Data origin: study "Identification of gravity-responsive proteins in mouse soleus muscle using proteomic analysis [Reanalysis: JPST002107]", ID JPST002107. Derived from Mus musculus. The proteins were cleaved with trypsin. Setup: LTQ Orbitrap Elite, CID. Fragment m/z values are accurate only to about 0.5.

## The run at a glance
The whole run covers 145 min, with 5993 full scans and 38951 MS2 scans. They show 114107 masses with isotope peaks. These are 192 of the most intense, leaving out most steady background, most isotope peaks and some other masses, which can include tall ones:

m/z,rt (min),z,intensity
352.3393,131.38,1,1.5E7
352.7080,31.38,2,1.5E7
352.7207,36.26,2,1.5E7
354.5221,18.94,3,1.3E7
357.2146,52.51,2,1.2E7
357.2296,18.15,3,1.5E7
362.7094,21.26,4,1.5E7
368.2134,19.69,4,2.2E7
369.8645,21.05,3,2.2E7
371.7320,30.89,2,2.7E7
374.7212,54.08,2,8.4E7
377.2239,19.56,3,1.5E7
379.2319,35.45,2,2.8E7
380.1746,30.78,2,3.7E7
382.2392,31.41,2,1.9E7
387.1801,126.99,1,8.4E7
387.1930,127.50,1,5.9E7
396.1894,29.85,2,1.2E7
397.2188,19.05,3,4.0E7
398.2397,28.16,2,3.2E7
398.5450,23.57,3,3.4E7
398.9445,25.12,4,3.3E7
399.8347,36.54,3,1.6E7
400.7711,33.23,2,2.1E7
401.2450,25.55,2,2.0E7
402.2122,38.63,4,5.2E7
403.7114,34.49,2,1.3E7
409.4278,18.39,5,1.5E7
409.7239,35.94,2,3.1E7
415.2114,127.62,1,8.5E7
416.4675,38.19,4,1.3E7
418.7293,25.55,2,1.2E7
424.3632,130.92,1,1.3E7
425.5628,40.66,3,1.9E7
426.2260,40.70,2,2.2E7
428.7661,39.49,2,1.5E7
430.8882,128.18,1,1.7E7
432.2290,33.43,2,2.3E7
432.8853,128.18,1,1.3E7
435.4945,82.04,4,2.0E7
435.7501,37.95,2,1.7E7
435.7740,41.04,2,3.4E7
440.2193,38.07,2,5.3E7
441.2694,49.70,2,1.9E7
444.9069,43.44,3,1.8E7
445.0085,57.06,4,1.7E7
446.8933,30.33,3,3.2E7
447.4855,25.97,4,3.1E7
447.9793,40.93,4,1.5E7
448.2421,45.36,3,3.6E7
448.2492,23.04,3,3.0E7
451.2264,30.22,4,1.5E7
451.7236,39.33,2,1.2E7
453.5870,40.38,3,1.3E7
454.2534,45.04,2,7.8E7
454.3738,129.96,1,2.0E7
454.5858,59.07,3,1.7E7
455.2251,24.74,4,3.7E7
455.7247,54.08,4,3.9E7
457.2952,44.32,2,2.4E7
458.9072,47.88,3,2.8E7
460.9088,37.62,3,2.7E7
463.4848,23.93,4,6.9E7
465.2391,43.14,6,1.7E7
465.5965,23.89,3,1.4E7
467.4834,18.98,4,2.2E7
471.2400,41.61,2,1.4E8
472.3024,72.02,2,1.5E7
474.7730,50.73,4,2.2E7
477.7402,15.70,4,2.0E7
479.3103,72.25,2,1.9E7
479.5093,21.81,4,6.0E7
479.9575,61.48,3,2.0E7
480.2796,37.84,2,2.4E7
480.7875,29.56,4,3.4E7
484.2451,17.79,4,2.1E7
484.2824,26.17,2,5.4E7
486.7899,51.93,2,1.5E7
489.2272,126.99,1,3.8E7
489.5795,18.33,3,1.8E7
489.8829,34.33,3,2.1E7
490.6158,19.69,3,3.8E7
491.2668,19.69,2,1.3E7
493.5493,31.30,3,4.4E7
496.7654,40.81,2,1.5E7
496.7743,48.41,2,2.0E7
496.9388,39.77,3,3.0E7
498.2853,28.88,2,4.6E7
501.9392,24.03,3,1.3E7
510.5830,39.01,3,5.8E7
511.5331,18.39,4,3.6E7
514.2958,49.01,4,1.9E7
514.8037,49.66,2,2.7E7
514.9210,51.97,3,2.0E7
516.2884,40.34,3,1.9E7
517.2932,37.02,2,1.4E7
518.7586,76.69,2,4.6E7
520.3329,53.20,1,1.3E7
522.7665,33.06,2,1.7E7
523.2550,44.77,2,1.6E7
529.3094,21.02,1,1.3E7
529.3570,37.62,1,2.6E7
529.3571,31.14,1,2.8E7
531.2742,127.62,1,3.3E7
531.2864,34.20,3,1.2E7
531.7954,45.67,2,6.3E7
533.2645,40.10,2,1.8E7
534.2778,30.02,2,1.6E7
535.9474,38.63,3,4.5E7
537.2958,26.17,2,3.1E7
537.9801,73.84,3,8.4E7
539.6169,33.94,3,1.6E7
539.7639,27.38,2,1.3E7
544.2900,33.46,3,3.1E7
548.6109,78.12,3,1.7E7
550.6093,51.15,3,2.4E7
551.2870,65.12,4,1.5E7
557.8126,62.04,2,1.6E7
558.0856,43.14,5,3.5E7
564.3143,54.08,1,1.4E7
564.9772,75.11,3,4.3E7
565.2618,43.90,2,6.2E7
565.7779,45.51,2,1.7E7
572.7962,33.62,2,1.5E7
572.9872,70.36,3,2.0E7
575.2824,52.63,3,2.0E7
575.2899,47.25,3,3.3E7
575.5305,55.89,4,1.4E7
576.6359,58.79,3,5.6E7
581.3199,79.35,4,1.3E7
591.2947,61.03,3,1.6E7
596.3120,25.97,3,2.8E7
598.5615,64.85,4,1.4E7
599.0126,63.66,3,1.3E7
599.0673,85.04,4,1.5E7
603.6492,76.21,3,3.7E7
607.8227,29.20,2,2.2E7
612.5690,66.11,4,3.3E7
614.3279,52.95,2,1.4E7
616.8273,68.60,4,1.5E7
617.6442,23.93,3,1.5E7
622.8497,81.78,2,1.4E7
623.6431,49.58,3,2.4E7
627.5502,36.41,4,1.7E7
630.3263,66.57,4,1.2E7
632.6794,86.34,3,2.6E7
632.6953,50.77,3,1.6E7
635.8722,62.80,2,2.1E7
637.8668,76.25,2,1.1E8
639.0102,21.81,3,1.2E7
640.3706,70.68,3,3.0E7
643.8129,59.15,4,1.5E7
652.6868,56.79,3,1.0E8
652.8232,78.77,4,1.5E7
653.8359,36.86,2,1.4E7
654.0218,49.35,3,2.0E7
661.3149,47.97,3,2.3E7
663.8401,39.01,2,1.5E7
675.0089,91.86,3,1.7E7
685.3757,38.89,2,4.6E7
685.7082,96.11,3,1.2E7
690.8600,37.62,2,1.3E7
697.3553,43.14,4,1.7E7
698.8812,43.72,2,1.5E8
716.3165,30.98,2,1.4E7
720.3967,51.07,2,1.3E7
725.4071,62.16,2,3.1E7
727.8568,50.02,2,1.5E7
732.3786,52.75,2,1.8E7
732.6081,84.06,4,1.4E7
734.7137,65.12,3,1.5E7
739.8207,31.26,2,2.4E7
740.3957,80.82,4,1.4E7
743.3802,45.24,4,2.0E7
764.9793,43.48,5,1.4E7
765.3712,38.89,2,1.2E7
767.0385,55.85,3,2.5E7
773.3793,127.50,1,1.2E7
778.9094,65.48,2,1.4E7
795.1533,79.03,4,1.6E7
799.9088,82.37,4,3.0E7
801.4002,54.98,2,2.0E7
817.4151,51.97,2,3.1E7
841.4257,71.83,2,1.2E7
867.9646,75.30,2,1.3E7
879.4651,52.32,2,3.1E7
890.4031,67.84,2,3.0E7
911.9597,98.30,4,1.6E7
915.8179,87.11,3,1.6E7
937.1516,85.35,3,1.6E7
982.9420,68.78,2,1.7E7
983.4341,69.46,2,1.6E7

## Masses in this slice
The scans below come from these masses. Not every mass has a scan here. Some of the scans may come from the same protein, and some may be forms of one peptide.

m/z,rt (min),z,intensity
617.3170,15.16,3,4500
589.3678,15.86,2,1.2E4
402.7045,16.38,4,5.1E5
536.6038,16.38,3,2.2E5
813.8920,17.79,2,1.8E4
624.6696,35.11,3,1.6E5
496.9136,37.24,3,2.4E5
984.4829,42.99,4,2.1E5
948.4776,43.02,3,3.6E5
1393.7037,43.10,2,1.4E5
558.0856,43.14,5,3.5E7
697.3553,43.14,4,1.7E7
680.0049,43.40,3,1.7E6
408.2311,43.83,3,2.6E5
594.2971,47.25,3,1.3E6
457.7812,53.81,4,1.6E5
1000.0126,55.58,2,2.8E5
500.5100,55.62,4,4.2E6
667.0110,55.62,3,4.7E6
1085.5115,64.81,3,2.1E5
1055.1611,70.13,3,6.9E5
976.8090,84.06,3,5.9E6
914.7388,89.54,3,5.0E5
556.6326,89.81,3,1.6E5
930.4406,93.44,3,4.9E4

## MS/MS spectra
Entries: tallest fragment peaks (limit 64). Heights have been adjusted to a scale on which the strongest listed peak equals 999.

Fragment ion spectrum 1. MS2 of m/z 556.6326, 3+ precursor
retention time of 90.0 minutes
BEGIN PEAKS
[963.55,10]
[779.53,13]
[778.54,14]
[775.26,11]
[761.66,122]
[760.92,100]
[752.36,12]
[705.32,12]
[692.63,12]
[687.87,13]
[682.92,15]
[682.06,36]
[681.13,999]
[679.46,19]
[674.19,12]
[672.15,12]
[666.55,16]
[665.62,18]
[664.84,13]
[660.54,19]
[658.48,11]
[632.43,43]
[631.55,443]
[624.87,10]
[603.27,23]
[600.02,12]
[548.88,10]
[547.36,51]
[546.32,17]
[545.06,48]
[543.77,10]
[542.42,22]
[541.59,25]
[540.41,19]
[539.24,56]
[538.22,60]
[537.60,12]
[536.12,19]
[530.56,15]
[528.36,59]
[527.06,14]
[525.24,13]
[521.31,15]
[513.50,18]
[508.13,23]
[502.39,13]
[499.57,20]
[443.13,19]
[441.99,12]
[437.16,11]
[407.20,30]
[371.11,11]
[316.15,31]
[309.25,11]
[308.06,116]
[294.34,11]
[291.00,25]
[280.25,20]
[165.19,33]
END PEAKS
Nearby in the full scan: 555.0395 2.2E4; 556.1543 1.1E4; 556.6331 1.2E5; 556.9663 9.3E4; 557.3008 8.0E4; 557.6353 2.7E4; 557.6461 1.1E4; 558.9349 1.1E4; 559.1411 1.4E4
Rank 1: FC[+57.0215]VGLQK[+57.0215]IEEIFK, 70%
Protein: Creatine kinase M-type (Ckm, P07310), if the peptide is right
Fragment matches: 308.06: b2, 603.27: y9^2+, 631.55: y10^2+ or b10^2+, 681.13: y11^2+, 760.92: y12^2+, 761.66: b12^2+

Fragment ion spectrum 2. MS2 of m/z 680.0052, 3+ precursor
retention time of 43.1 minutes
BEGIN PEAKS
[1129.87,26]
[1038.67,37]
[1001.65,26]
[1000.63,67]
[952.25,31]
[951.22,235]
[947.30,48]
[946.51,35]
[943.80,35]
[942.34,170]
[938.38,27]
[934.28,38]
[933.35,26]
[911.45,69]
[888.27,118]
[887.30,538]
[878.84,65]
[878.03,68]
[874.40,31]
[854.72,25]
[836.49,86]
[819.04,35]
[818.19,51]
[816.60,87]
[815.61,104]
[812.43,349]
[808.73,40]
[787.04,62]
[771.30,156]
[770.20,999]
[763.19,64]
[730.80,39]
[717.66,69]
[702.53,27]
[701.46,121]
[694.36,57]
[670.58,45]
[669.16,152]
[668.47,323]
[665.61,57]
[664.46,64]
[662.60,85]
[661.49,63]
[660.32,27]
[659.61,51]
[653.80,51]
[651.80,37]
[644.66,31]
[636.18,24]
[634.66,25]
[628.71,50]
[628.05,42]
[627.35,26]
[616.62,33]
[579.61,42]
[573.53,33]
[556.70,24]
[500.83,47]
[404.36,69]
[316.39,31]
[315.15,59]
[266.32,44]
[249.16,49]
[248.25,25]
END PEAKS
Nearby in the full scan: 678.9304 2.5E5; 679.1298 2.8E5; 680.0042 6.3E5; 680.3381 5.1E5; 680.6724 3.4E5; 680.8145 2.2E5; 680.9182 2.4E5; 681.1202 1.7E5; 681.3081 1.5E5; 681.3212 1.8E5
Rank 1: HQTVLDNTEGKNPAEWAK, 99%
Protein: Serotransferrin (Tf, Q921I1)
Fragment matches: 248.25: b2-H2O, 249.16: b2-NH3, 266.32: b2, 404.36: y3, 500.83: y9^2+, 579.61: b5, 669.16: b12^2+, 694.36: b6, 701.46: y6, 702.53: y6 13C, 787.04: y14^2+, 815.61: y7, 818.19: b15^2+, 836.49: y15^2+, 887.30: y16^2+, 942.34: y17-H2O^2+, 946.51: b17^2+, 951.22: y17^2+, 1000.63: y9, 1001.65: y9 13C, 1038.67: b9

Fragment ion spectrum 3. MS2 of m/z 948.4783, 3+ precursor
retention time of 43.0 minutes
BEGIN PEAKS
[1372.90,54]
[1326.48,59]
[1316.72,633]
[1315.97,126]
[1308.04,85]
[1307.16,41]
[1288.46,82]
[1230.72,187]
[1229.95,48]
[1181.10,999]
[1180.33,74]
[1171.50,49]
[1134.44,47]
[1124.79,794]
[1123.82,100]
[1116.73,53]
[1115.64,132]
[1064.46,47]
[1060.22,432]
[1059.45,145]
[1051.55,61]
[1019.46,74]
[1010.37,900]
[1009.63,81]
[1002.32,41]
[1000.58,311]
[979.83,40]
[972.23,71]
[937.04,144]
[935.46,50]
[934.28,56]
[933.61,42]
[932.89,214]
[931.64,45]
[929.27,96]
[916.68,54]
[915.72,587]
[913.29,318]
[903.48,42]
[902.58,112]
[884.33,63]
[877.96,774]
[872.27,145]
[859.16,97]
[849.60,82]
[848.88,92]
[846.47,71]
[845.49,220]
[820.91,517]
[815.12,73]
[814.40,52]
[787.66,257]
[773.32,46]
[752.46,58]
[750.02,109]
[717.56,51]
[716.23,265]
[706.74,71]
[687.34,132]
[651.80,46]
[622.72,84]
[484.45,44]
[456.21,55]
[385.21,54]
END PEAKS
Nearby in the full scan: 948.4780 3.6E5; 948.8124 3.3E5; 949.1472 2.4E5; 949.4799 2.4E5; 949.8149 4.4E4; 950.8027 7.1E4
Rank 1: VLGDVIEVH[+57.0215]GKHEERQDEHGFISR, 35% / VLGDVIEVHGKH[+57.0215]EERQDEHGFISR, 20% / VLGDVIEVHGKHE[+57.0215]ERQDEHGFISR, 5%
Positional isomers that this scan does not fully resolve.
Protein: Alpha-crystallin B chain (Cryab, P23927), if the peptide is right
Fragment matches under the best match: 385.21: b4, 484.45: b5, 622.72: y10^2+ or b16-H2O^3+, 687.34: y11^2+, 716.23: y6, 750.02: y18^3+ or b19-H2O^3+, 787.66: y19^3+, 845.49: y7, 846.47: y7 13C, 859.16: y21^3+, 877.96: y22^3+, 884.33: y14^2+, 913.29: y15^2+, 915.72: y23^3+, 933.61: b16-H2O^2+, 1010.37: y16^2+, 1019.46: b9, 1059.45: y17^2+, 1064.46: b18^2+, 1123.82: y18^2+ or b19-H2O^2+, 1307.16: y22-H2O^2+, 1315.97: y22^2+, 1372.90: y23^2+

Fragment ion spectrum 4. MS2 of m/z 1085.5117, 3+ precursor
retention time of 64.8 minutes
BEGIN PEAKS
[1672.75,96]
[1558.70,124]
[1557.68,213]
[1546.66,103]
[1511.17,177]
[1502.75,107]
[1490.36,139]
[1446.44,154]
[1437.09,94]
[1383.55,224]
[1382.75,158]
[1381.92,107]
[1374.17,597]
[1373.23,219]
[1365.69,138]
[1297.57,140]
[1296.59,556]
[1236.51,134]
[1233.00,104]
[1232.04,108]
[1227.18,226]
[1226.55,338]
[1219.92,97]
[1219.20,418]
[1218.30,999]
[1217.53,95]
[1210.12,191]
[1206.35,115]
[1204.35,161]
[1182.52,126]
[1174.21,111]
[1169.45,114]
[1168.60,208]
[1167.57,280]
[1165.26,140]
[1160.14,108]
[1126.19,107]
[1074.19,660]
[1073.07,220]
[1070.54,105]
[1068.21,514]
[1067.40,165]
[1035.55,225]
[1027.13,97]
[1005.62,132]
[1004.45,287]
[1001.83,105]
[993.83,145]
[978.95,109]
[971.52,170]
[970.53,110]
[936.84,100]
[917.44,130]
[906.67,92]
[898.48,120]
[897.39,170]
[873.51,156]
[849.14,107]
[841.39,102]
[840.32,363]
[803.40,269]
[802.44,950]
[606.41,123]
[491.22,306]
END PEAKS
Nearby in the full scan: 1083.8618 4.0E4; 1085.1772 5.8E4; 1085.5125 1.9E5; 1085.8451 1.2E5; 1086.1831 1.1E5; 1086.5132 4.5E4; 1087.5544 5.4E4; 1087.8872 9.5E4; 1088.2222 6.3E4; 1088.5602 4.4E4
Rank 1: QFSANDKVYTVEKADNFEYSDPVDGSISK via the M+1 peak, 50% / QFSAN[+0.9840]DKVYTVEKADNFEYSDPVDGSISK, 30% / Q[+0.9840]FSANDKVYTVEKADNFEYSDPVDGSISK, 10%
Protein: Phosphoglucomutase-1 (Pgm1, Q9D0F9)
Fragment matches under the best match: 491.22: y5, 606.41: y6, 802.44: y8, 803.40: y8 13C, 849.14: b15^2+, 917.44: y9, 970.53: b17-H2O^2+, 1004.45: y10, 1005.62: y10 13C, 1160.14: b20-H2O^2+, 1167.57: y11, 1168.60: y11 13C, 1182.52: y21^2+, 1217.53: b21-H2O^2+, 1226.55: b21^2+, 1232.04: y22^2+, 1296.59: y12, 1297.57: y12 13C, 1373.23: b24-H2O^2+, 1446.44: y26^2+, 1511.17: b27^2+, 1557.68: y14, 1558.70: y14 13C, 1672.75: y15

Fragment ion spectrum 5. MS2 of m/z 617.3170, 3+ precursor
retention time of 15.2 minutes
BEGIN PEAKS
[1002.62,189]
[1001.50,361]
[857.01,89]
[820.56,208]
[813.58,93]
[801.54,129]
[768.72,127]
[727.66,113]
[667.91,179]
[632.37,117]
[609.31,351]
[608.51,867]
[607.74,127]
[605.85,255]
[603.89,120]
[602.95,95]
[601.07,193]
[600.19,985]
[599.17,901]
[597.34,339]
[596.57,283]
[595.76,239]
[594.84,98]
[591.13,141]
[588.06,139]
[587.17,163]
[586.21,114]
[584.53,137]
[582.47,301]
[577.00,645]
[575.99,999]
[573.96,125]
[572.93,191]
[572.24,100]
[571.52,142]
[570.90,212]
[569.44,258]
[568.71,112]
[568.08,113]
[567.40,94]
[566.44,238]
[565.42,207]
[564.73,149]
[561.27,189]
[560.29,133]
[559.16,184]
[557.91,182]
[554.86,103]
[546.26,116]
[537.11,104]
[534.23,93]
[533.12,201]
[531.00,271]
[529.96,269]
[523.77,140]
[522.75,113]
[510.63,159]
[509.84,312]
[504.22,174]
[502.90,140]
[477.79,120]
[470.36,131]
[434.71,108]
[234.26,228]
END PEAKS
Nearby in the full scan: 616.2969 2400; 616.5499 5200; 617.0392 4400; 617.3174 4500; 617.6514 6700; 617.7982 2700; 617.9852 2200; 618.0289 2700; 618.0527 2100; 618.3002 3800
Rank 1: HC[+57.0215]VKGVTEAHVDQKNK, 90%
Protein: Glutamine amidotransferase-like class 1 domain-containing protein 3, mitochondrial (Gatd3, Q9D172)
Fragment matches: 470.36: y8^2+, 582.47: b5, 632.37: y5, 727.66: y13^2+, 857.01: y15^2+

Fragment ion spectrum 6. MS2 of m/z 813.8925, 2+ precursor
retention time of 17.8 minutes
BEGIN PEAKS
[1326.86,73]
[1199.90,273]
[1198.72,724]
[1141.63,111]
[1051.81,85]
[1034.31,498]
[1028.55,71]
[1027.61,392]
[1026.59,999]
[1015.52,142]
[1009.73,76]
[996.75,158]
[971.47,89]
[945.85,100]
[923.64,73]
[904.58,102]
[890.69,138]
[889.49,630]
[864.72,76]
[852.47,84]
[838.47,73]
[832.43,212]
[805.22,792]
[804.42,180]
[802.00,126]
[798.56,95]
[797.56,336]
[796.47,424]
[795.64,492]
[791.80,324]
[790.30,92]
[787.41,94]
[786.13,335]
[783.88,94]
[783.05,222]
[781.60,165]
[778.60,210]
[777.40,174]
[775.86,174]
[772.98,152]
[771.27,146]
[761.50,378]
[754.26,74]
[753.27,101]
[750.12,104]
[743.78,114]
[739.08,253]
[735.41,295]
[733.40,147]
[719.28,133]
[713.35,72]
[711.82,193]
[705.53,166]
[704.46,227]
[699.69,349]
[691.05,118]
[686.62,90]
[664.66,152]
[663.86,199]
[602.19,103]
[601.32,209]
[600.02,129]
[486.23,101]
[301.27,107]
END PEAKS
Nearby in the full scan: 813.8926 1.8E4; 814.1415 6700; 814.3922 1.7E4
Rank 1: ASAAKGDHGGAGANTWR, 99%
Protein: Cytochrome c oxidase subunit 6A2, mitochondrial (Cox6a2, P43023)
Fragment matches: 301.27: b4, 486.23: b6, 600.02: y12^2+, 601.32: b7, 602.19: b7 13C, 663.86: y13^2+, 699.69: y14^2+, 704.46: y6, 777.40: b9-H2O, 778.60: y16^2+ or b9-NH3, 795.64: b9, 805.22: parent-H2O^2+, 832.43: y8, 852.47: b10, 889.49: y9, 890.69: y9 13C, 923.64: b11, 1009.73: y10-NH3, 1026.59: y10, 1027.61: y10 13C, 1141.63: y11, 1198.72: y12, 1199.90: y12 13C, 1326.86: y13

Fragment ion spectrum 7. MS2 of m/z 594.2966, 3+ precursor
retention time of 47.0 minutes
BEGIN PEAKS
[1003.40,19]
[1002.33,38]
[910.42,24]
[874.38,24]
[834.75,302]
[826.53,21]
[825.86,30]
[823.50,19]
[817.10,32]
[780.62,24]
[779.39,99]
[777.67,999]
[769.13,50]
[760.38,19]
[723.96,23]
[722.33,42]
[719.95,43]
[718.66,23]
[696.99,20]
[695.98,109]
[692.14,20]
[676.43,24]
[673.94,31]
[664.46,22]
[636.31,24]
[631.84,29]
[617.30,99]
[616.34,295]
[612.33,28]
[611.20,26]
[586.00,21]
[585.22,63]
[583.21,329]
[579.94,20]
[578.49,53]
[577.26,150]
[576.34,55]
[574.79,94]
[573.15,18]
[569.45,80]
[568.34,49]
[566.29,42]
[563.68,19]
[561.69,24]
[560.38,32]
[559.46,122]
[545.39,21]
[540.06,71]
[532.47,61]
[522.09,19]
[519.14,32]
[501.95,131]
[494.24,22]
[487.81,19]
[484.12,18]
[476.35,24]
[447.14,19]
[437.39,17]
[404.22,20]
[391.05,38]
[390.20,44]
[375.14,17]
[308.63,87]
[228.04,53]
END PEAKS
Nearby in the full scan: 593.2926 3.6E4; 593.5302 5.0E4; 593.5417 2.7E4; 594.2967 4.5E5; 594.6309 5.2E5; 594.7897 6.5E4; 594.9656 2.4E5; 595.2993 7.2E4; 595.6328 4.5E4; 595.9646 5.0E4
Rank 1: LNYKPQEEYPDLSK[+57.0215], 45% / LNYKPQEEYPD[+57.0215]LSK, 25%
Positional isomers that this scan does not fully resolve.
Protein: Creatine kinase M-type (Ckm, P07310), if the peptide is right
Fragment matches under the best match: 228.04: b2, 308.63: b5^2+ or y5^2+, 404.22: y3, 501.95: b8^2+, 583.21: y9^2+ or b9^2+, 616.34: y5 or b5, 695.98: y11^2+, 777.67: y12^2+, 779.39: y6, 834.75: y13^2+

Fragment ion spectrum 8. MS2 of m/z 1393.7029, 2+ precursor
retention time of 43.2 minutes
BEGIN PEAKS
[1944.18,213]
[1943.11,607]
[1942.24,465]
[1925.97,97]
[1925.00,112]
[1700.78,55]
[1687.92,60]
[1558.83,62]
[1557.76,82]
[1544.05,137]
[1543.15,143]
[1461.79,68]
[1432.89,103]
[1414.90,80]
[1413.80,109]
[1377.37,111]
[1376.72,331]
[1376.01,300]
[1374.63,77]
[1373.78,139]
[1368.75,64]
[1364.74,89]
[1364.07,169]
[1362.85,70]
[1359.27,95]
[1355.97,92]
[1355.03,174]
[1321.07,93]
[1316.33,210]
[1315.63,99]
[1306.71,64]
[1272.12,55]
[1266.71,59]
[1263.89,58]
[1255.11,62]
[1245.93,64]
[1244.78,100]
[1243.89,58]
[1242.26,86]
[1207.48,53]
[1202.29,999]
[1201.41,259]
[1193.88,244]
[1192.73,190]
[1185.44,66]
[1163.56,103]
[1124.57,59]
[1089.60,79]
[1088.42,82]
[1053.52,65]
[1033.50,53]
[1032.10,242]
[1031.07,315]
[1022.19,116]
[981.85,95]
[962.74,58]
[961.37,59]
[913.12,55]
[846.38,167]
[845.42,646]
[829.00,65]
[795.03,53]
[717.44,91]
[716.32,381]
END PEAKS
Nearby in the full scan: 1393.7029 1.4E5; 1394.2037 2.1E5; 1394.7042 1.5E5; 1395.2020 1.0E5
Rank 1: VLGDVIEVHGKHEERQDEHGFISR, 90%
Protein: Alpha-crystallin B chain (Cryab, P23927)
Fragment matches: 716.32: y6, 717.44: y6 13C, 845.42: y7, 846.38: y7 13C, 913.12: y15^2+, 962.74: b9, 981.85: y16^2+, 1022.19: y17-H2O^2+, 1031.07: y17^2+, 1088.42: y9, 1192.73: y20-H2O^2+, 1244.78: y10, 1245.93: y10 13C, 1266.71: b12-H2O, 1306.71: b23^2+, 1373.78: y11, 1374.63: y11 13C, 1413.80: b13, 1414.90: b13 13C, 1925.00: b17-NH3, 1925.97: b17-NH3 13C, 1942.24: b17, 1943.11: b17 13C

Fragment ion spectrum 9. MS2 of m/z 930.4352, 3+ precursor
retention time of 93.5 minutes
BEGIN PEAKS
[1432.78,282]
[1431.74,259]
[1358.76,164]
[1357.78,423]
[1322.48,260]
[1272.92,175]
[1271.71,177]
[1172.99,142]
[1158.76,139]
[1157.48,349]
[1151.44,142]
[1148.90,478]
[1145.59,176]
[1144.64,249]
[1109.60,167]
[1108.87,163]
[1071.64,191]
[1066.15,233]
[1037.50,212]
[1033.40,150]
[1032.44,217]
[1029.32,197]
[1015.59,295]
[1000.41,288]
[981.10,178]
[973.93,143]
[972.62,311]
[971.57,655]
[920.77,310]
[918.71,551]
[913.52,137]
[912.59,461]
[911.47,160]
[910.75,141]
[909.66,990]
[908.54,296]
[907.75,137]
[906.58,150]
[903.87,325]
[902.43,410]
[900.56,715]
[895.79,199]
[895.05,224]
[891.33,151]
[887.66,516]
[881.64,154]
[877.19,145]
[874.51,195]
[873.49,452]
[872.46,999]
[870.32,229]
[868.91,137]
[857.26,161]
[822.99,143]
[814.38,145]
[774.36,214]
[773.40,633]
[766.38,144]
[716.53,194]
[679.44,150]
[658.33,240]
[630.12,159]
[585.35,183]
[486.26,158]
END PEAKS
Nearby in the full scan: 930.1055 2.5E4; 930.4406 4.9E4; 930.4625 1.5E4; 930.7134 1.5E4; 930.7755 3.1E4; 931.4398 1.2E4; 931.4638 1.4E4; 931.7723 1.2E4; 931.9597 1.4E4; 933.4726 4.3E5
Rank 1: SRLEVSDDLENVC[+57.0215]N[+0.9840]WVVDTC[+57.0215]LHK, 45% / SRLEVSDDLENVC[+57.0215]NWVVDTC[+57.0215]LHK via the M+1 peak, 20% / SRLEVSDDLEN[+0.9840]VC[+57.0215]NWVVDTC[+57.0215]LHK, 20%
Protein: Protein phosphatase 1B (Ppm1b, P36993)
Fragment matches under the best match: 486.26: b4 or y8^2+, 585.35: b5, 630.12: b11^2+ or y15^3+, 658.33: y5, 679.44: b12^2+, 766.38: y12^2+, 773.40: y6, 774.36: y6 13C, 872.46: y7, 873.49: y7 13C, 887.66: y14^2+, 902.43: b8, 971.57: y8, 972.62: y8 13C, 1015.59: b9, 1144.64: b10, 1145.59: b10 13C, 1157.48: y9, 1322.48: b22^2+, 1357.78: b12, 1358.76: b12 13C, 1432.78: y11

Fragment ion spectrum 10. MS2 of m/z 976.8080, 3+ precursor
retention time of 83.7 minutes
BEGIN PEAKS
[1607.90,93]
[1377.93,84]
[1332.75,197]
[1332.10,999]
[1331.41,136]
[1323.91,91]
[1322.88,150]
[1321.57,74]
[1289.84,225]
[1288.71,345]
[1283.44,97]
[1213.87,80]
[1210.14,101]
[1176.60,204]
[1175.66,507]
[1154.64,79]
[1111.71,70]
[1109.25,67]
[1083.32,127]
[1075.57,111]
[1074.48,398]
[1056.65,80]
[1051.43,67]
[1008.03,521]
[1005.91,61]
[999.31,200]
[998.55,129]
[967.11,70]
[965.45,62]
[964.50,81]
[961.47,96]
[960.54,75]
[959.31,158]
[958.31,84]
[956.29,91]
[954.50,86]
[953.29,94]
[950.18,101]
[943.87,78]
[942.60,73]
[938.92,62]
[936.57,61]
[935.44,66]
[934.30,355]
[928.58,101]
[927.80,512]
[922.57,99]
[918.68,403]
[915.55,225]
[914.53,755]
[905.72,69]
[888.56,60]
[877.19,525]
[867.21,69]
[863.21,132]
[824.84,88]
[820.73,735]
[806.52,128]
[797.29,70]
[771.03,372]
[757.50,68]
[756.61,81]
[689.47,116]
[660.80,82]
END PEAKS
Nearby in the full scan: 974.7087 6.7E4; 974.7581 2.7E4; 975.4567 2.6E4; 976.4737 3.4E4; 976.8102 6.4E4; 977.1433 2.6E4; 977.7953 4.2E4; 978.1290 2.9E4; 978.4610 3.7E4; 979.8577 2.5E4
Rank 1: AGHPFMWN[+0.9840]EHLGYVLTC[+57.0215]PSNLGTGLR, 70% / AGHPFMWNEHLGYVLTC[+57.0215]PSNLGTGLR via the M+1 peak, 5%
Protein: Creatine kinase M-type (Ckm, P07310), if the peptide is right
Fragment matches under the best match: 820.73: b14^2+, 877.19: b15^2+, 888.56: y23^3+, 914.53: y9, 915.55: y9 13C, 927.80: b16^2+, 934.30: y24^3+, 942.60: b8, 953.29: y25^3+, 1008.03: b17^2+, 1051.43: y19^2+, 1056.65: b18^2+ or y10-H2O, 1074.48: y10, 1075.57: y10 13C, 1175.66: y11, 1176.60: y11 13C, 1210.14: y21^2+, 1213.87: b21^2+, 1283.44: y22^2+ or b23-H2O^2+, 1288.71: y12, 1289.84: y12 13C, 1321.57: b11, 1332.10: y23^2+, 1377.93: b25^2+, 1607.90: y15

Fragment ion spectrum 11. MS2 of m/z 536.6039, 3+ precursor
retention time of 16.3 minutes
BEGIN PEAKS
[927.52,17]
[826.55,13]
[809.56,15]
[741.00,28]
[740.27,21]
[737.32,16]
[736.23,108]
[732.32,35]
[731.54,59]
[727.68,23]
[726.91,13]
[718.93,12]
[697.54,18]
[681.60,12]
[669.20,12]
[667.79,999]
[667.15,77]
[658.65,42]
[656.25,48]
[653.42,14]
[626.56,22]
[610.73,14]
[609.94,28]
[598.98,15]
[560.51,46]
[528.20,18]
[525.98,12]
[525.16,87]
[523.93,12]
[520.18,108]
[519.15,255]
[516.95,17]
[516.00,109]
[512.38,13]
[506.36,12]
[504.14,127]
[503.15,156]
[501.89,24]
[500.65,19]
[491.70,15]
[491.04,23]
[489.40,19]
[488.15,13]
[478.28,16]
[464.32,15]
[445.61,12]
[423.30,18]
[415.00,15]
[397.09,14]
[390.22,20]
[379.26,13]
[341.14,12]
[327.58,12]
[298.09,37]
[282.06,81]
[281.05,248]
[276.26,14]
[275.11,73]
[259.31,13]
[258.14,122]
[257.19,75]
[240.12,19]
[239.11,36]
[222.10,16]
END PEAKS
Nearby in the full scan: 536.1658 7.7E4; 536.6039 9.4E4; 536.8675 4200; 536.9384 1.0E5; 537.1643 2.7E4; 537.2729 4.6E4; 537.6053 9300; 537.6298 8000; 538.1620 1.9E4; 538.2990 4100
Rank 1: HC[+57.0215]VKGVTEAHVDQK, 99%
Protein: Glutamine amidotransferase-like class 1 domain-containing protein 3, mitochondrial (Gatd3, Q9D172)
Fragment matches: 257.19: y2-H2O, 258.14: y2-NH3, 275.11: y2, 281.05: b2-NH3, 298.09: b2, 390.22: y3, 491.04: y13^3+, 525.16: b4, 525.98: b4 13C, 560.51: b10^2+, 609.94: b11^2+, 667.79: b12^2+, 731.54: b13^2+, 736.23: y13^2+

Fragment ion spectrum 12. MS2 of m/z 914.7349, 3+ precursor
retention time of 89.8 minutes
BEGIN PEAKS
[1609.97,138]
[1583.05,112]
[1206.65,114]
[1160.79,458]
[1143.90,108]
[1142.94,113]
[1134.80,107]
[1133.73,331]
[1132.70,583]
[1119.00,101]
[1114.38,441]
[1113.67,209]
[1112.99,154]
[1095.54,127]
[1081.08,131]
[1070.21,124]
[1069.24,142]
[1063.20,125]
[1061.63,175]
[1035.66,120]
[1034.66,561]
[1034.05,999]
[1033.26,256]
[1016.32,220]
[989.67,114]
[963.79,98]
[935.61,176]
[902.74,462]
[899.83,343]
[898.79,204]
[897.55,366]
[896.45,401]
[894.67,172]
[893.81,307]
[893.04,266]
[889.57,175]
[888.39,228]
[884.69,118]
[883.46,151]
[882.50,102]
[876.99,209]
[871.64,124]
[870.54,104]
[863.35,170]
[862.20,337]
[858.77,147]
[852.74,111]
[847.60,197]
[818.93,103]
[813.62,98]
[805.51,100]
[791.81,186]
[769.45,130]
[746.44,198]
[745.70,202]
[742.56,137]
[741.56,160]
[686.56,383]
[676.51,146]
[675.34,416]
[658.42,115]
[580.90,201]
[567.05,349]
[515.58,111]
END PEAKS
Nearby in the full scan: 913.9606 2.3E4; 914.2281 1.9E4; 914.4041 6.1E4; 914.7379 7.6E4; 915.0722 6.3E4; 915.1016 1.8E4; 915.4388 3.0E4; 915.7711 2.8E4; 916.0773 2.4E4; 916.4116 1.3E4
Rank 1: LC[+57.0215]QLC[+57.0215]PGC[+57.0215]GC[+57.0215]SSTQPFFGYVGAFK via the M+1 peak, 75% / LC[+57.0215]QLC[+57.0215]PGC[+57.0215]GC[+57.0215]SSTQ[+0.9840]PFFGYVGAFK, 10%
Either deamidation, or the instrument picked a heavier isotope.
Protein: Serotransferrin (Tf, Q921I1)
Fragment matches under the best match: 567.05: y10^2+, 675.34: b5, 676.51: b5 13C, 741.56: y7 or b13^2+, 805.51: b14^2+, 870.54: y8-H2O, 876.99: y16^2+, 888.39: y8, 1034.05: y19^2+, 1114.38: y20^2+, 1132.70: y10, 1133.73: y10 13C, 1160.79: b20^2+, 1206.65: b10

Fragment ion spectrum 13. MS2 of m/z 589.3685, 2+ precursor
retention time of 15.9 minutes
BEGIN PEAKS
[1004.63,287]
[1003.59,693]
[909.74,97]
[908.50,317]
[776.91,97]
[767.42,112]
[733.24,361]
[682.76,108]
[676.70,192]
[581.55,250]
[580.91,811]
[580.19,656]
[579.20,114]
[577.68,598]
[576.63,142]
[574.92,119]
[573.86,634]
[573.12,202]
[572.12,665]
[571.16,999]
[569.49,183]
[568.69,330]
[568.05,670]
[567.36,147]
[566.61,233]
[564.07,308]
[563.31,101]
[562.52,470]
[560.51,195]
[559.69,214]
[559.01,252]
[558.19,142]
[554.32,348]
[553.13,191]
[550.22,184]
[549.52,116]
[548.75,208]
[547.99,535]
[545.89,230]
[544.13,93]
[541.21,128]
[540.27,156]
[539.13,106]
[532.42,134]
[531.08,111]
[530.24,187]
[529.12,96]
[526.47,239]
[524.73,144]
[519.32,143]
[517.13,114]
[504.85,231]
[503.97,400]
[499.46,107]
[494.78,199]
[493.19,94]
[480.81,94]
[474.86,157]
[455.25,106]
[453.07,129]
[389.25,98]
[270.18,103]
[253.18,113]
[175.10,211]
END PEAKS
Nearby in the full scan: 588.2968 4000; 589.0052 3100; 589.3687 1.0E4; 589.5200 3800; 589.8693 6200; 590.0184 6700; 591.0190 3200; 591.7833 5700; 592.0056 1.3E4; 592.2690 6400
Rank 1: LRAAHNLVKR, 80%
Protein: ATP-dependent 6-phosphofructokinase, muscle type (Pfkm, P47857), if the peptide is right
Fragment matches: 175.10: y1, 253.18: b2-NH3, 270.18: b2, 580.19: parent-H2O^2+, 908.50: y8, 1003.59: b9, 1004.63: b9 13C

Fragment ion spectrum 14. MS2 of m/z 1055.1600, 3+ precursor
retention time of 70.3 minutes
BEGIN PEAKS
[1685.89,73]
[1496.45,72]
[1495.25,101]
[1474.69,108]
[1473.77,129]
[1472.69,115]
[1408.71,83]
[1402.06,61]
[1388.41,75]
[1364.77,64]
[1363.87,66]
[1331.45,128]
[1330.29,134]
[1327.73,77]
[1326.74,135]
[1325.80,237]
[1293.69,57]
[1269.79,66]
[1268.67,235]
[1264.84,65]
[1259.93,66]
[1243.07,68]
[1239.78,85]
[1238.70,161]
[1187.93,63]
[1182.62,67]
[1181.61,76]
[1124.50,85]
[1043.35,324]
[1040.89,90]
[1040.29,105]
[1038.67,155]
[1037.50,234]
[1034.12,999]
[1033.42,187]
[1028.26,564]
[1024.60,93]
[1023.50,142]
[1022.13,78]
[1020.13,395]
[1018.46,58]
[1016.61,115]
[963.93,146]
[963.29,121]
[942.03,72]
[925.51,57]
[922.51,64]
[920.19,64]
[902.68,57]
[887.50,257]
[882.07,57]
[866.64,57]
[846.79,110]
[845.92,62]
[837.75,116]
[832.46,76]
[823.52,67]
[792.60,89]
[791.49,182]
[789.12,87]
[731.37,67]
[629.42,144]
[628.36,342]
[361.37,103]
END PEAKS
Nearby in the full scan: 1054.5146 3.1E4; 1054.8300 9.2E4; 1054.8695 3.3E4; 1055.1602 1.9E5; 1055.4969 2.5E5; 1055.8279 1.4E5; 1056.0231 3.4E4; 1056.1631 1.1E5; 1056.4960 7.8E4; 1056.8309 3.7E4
Rank 1: C[+57.0215]DIDIRKDLYAN[+0.9840]NVM[+15.9949]SGGTTMYPGIADR, 35% / C[+57.0215]DIDIRKDLYANNVM[+15.9949]SGGTTMYPGIADR via the M+1 peak, 20% / C[+57.0215]DIDIRKDLYANN[+0.9840]VM[+15.9949]SGGTTMYPGIADR, 15% / C[+57.0215]DIDIR[+0.9840]KDLYANNVM[+15.9949]SGGTTMYPGIADR, 10%
Protein: Actin, alpha skeletal muscle (Acta1, P68134)
Fragment matches under the best match: 361.37: y3, 628.36: y6, 629.42: y6 13C, 791.49: y7, 792.60: y7 13C, 837.75: b14-H2O^2+, 846.79: b14^2+, 922.51: y8, 963.93: b16^2+ or y26^3+, 1016.61: b8, 1020.13: b18^2+, 1023.50: y9, 1024.60: y9 13C, 1124.50: y10, 1181.61: y11, 1182.62: y11 13C, 1238.70: y12, 1239.78: y12 13C, 1268.67: b22^2+, 1325.80: y13, 1326.74: y13 13C, 1363.87: b11, 1364.77: b11 13C, 1388.41: y25^2+, 1472.69: y14, 1473.77: y14 13C, 1495.25: b27^2+, 1685.89: y16

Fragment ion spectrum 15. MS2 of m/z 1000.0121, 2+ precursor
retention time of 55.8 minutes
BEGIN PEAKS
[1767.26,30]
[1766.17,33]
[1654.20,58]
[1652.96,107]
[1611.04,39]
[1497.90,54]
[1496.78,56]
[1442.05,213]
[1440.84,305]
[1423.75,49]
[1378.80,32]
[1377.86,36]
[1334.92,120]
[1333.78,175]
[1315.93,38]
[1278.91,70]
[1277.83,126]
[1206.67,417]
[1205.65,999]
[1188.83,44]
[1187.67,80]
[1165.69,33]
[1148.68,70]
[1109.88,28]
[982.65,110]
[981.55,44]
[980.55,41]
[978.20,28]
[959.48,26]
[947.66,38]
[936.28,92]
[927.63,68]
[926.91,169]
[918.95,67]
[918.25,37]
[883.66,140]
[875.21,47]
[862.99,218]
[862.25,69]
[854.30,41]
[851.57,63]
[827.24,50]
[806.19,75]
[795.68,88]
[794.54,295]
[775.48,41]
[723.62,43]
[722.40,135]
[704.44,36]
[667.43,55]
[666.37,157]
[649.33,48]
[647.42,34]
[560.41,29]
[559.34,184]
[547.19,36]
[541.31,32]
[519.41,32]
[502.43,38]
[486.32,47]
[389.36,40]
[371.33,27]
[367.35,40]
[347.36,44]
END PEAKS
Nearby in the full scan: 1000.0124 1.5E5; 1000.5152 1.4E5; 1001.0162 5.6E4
Rank 1: FKLNYKPQEEYPDLSK, 98%
Protein: Creatine kinase M-type (Ckm, P07310)
Fragment matches: 347.36: y3, 371.33: b3-H2O, 389.36: b3, 486.32: b4-NH3, 541.31: y5-H2O, 559.34: y5, 560.41: y5 13C, 649.33: b5-NH3, 666.37: b5, 704.44: y6-H2O, 722.40: y6, 794.54: b6, 795.68: b6 13C, 806.19: y13^2+, 851.57: y7, 883.66: b14^2+, 926.91: y15^2+ or b15^2+, 980.55: y8, 1148.68: b9, 1187.67: y10-H2O, 1188.83: y10-H2O 13C, 1205.65: y10, 1206.67: y10 13C, 1277.83: b10, 1278.91: b10 13C, 1333.78: y11, 1334.92: y11 13C, 1423.75: b11-NH3, 1440.84: b11, 1496.78: y12, 1497.90: y12 13C, 1652.96: b13

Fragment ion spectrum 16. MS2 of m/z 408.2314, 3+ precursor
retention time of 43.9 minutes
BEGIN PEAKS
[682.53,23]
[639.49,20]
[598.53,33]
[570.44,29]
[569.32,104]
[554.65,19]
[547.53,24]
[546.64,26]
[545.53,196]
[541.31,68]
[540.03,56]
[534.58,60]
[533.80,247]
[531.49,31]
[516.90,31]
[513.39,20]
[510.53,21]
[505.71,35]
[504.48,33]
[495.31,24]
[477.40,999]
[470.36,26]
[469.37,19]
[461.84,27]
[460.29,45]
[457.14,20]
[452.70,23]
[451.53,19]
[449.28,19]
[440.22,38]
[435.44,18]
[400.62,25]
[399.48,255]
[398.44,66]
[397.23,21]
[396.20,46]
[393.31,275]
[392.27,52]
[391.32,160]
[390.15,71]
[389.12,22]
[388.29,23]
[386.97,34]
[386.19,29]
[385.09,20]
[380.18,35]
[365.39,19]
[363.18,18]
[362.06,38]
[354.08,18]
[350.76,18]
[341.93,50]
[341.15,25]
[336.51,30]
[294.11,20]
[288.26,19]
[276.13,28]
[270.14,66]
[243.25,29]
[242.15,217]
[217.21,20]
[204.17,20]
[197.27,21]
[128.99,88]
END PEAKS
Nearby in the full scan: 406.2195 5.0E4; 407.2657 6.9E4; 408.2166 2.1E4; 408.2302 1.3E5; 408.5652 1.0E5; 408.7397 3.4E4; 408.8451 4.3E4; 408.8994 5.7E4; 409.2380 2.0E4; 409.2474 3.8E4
Rank 1: [+57.0215]-VLGDVIEVHGK, 75%
Protein: Alpha-crystallin B chain (Cryab, P23927), if the peptide is right
Fragment matches: 128.99: a1 or y1-H2O, 242.15: a2, 270.14: b2, 341.15: y3, 391.32: y7^2+, 440.22: y4, 477.40: y9^2+, 533.80: y10^2+, 541.31: b5, 569.32: y5, 570.44: y5 13C, 682.53: y6

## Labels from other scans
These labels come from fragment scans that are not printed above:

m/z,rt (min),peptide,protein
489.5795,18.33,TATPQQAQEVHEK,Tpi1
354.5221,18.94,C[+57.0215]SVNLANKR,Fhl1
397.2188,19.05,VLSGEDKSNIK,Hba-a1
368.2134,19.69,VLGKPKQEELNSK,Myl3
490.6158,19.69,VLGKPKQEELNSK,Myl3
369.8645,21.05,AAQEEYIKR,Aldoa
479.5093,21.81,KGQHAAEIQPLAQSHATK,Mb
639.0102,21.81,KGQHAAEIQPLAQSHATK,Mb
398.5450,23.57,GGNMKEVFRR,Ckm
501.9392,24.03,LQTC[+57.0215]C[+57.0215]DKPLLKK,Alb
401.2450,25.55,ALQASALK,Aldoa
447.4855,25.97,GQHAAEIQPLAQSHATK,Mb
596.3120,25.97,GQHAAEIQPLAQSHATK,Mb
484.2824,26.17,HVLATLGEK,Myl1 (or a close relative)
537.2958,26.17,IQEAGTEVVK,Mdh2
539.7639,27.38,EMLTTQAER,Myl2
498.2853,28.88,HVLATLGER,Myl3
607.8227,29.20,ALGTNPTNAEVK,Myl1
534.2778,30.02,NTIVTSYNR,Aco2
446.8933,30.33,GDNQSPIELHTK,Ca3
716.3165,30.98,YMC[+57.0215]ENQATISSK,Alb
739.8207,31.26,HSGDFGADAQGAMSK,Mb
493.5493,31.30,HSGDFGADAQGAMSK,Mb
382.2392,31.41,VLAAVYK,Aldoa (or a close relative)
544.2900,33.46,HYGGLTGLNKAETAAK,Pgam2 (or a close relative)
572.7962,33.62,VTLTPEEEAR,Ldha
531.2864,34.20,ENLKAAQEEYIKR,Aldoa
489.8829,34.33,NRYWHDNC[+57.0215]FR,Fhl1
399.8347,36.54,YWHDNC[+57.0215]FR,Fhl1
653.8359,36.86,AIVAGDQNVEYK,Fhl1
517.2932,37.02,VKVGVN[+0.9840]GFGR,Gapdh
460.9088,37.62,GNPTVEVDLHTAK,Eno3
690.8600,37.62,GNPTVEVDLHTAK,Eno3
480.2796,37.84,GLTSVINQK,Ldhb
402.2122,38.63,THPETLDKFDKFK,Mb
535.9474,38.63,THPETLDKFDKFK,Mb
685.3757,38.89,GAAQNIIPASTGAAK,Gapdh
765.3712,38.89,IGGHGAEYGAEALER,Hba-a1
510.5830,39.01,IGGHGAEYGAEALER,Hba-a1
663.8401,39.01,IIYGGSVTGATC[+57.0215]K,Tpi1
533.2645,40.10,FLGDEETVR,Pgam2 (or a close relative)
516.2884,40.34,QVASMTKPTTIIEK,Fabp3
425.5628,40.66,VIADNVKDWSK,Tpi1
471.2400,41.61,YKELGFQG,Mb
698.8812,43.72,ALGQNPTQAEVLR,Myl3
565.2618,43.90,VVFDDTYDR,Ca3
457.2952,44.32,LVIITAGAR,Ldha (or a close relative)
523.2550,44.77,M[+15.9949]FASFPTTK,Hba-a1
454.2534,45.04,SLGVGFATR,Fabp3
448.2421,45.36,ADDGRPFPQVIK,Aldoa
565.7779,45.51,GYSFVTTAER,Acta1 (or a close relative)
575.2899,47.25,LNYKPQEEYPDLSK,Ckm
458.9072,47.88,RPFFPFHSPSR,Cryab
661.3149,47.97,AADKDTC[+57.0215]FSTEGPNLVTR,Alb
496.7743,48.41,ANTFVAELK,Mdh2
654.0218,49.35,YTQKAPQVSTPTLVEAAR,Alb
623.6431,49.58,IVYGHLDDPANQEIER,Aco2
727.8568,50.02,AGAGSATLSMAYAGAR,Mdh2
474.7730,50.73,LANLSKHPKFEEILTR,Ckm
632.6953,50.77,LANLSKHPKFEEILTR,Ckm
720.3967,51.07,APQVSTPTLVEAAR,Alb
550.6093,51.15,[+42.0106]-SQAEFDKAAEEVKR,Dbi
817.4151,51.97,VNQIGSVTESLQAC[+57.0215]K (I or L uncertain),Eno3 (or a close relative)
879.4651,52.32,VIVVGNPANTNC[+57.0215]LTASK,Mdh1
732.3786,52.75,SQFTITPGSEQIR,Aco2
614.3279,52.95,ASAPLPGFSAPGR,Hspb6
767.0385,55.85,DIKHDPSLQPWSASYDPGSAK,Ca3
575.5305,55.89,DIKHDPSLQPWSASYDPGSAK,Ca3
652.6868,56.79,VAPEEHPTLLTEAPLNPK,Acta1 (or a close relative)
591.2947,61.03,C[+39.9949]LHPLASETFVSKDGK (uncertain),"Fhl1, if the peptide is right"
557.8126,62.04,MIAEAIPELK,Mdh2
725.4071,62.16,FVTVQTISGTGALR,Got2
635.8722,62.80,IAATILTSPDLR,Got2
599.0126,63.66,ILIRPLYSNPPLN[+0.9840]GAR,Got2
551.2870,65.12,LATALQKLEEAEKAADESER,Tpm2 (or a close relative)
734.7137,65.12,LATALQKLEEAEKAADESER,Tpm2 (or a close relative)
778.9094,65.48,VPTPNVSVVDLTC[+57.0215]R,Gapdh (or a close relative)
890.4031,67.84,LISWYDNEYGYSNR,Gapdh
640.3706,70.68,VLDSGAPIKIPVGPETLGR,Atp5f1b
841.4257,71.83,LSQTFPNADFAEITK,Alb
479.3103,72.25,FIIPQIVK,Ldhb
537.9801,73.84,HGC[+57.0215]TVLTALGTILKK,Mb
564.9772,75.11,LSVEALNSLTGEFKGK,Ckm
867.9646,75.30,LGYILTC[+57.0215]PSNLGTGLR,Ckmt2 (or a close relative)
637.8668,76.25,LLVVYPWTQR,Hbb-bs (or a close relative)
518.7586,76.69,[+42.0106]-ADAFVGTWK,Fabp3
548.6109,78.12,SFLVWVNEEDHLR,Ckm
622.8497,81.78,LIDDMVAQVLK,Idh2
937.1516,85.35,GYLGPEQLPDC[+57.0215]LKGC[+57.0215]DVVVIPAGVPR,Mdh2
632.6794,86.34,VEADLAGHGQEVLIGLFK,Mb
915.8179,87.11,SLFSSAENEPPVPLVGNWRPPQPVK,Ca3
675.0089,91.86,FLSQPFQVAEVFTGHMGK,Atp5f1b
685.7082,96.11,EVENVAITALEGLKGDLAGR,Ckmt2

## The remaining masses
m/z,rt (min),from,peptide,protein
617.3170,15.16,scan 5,HC[+57.0215]VKGVTEAHVDQKNK,Gatd3
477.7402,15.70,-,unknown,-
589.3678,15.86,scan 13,LRAAHNLVKR (uncertain),"Pfkm, if the peptide is right"
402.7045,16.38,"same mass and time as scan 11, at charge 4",HC[+57.0215]VKGVTEAHVDQK,Gatd3
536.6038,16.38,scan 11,HC[+57.0215]VKGVTEAHVDQK,Gatd3
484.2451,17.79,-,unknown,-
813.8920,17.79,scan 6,ASAAKGDHGGAGANTWR,Cox6a2
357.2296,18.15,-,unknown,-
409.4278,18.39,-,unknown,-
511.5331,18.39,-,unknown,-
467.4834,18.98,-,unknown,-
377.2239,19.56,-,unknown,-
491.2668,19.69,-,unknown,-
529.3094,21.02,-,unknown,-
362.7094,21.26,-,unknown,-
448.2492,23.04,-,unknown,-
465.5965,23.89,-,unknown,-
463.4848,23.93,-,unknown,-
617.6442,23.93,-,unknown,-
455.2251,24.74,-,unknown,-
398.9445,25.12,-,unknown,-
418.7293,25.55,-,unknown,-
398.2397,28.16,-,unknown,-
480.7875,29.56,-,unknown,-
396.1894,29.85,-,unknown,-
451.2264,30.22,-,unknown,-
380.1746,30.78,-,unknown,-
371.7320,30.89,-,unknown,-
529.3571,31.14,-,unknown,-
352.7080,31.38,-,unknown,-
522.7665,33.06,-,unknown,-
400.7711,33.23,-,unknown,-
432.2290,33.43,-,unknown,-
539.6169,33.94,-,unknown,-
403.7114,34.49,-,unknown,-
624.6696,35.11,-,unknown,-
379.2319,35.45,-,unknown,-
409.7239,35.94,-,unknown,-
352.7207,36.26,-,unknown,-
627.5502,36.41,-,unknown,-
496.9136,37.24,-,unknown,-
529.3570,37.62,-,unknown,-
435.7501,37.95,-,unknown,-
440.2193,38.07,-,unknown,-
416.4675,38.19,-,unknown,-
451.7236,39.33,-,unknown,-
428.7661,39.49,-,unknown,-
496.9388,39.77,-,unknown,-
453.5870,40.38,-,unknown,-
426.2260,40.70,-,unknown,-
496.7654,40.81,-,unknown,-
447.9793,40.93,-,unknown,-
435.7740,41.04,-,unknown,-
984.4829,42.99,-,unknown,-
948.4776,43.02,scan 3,VLGDVIEVH[+57.0215]GKHEERQDEHGFISR (only a guess),"Cryab, if the peptide is right"
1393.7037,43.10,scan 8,VLGDVIEVHGKHEERQDEHGFISR,Cryab
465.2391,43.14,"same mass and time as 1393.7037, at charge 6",VLGDVIEVHGKHEERQDEHGFISR,Cryab
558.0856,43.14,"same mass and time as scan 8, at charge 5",VLGDVIEVHGKHEERQDEHGFISR,Cryab
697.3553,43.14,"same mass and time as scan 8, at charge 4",VLGDVIEVHGKHEERQDEHGFISR,Cryab
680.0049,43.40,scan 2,HQTVLDNTEGKNPAEWAK,Tf
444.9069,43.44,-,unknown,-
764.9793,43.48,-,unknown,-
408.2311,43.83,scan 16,[+57.0215]-VLGDVIEVHGK (uncertain),"Cryab, if the peptide is right"
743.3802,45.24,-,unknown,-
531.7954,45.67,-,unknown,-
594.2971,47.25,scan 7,LNYKPQEEYPDLSK[+57.0215] (only a guess),"Ckm, if the peptide is right"
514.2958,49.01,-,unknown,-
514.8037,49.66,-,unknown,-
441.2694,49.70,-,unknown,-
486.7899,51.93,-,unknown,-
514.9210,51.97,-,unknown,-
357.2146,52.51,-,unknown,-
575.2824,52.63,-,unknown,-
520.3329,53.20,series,"likely an ethoxylated polymer, one of a series 44.026 Da apart in neutral mass",-
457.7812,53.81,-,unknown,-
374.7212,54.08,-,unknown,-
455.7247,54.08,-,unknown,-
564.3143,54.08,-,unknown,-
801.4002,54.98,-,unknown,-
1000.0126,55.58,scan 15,FKLNYKPQEEYPDLSK,Ckm
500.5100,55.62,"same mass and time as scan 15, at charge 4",FKLNYKPQEEYPDLSK,Ckm
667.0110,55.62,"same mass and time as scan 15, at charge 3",FKLNYKPQEEYPDLSK,Ckm
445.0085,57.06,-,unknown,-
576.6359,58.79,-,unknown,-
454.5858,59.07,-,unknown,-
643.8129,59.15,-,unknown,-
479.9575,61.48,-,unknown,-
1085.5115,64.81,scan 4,QFSANDKVYTVEKADNFEYSDPVDGSISK via the M+1 peak (modification uncertain),Pgm1
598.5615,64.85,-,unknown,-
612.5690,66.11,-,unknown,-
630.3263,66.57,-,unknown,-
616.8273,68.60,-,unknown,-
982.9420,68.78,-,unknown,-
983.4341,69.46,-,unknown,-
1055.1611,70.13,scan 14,C[+57.0215]DIDIRKDLYAN[+0.9840]NVM[+15.9949]SGGTTMYPGIADR (modification uncertain),Acta1
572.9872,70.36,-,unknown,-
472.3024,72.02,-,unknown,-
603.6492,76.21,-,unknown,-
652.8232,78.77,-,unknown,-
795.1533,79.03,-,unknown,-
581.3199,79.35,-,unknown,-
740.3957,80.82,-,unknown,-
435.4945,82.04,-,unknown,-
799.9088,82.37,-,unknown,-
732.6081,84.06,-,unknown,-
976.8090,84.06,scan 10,AGHPFMWN[+0.9840]EHLGYVLTC[+57.0215]PSNLGTGLR (uncertain),"Ckm, if the peptide is right"
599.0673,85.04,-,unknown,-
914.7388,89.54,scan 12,LC[+57.0215]QLC[+57.0215]PGC[+57.0215]GC[+57.0215]SSTQPFFGYVGAFK via the M+1 peak (uncertain),Tf
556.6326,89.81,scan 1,FC[+57.0215]VGLQK[+57.0215]IEEIFK (uncertain),"Ckm, if the peptide is right"
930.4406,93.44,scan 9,SRLEVSDDLENVC[+57.0215]N[+0.9840]WVVDTC[+57.0215]LHK (modification uncertain),Ppm1b
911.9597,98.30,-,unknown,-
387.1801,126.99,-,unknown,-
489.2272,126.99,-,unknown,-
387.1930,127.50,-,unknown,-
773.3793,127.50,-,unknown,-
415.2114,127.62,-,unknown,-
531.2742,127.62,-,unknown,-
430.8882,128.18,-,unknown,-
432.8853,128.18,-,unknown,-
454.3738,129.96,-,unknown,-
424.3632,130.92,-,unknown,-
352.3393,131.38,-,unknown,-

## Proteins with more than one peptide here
- Scans 2 and 12: 2 peptides of Serotransferrin (Tf, Q921I1). These scans cover residues 189-212 and 555-572 of its 697 residues.
- Scans 5 and 11: 2 peptides of Glutamine amidotransferase-like class 1 domain-containing protein 3, mitochondrial (Gatd3, Q9D172). These scans cover residues 218-233 of its 266 residues.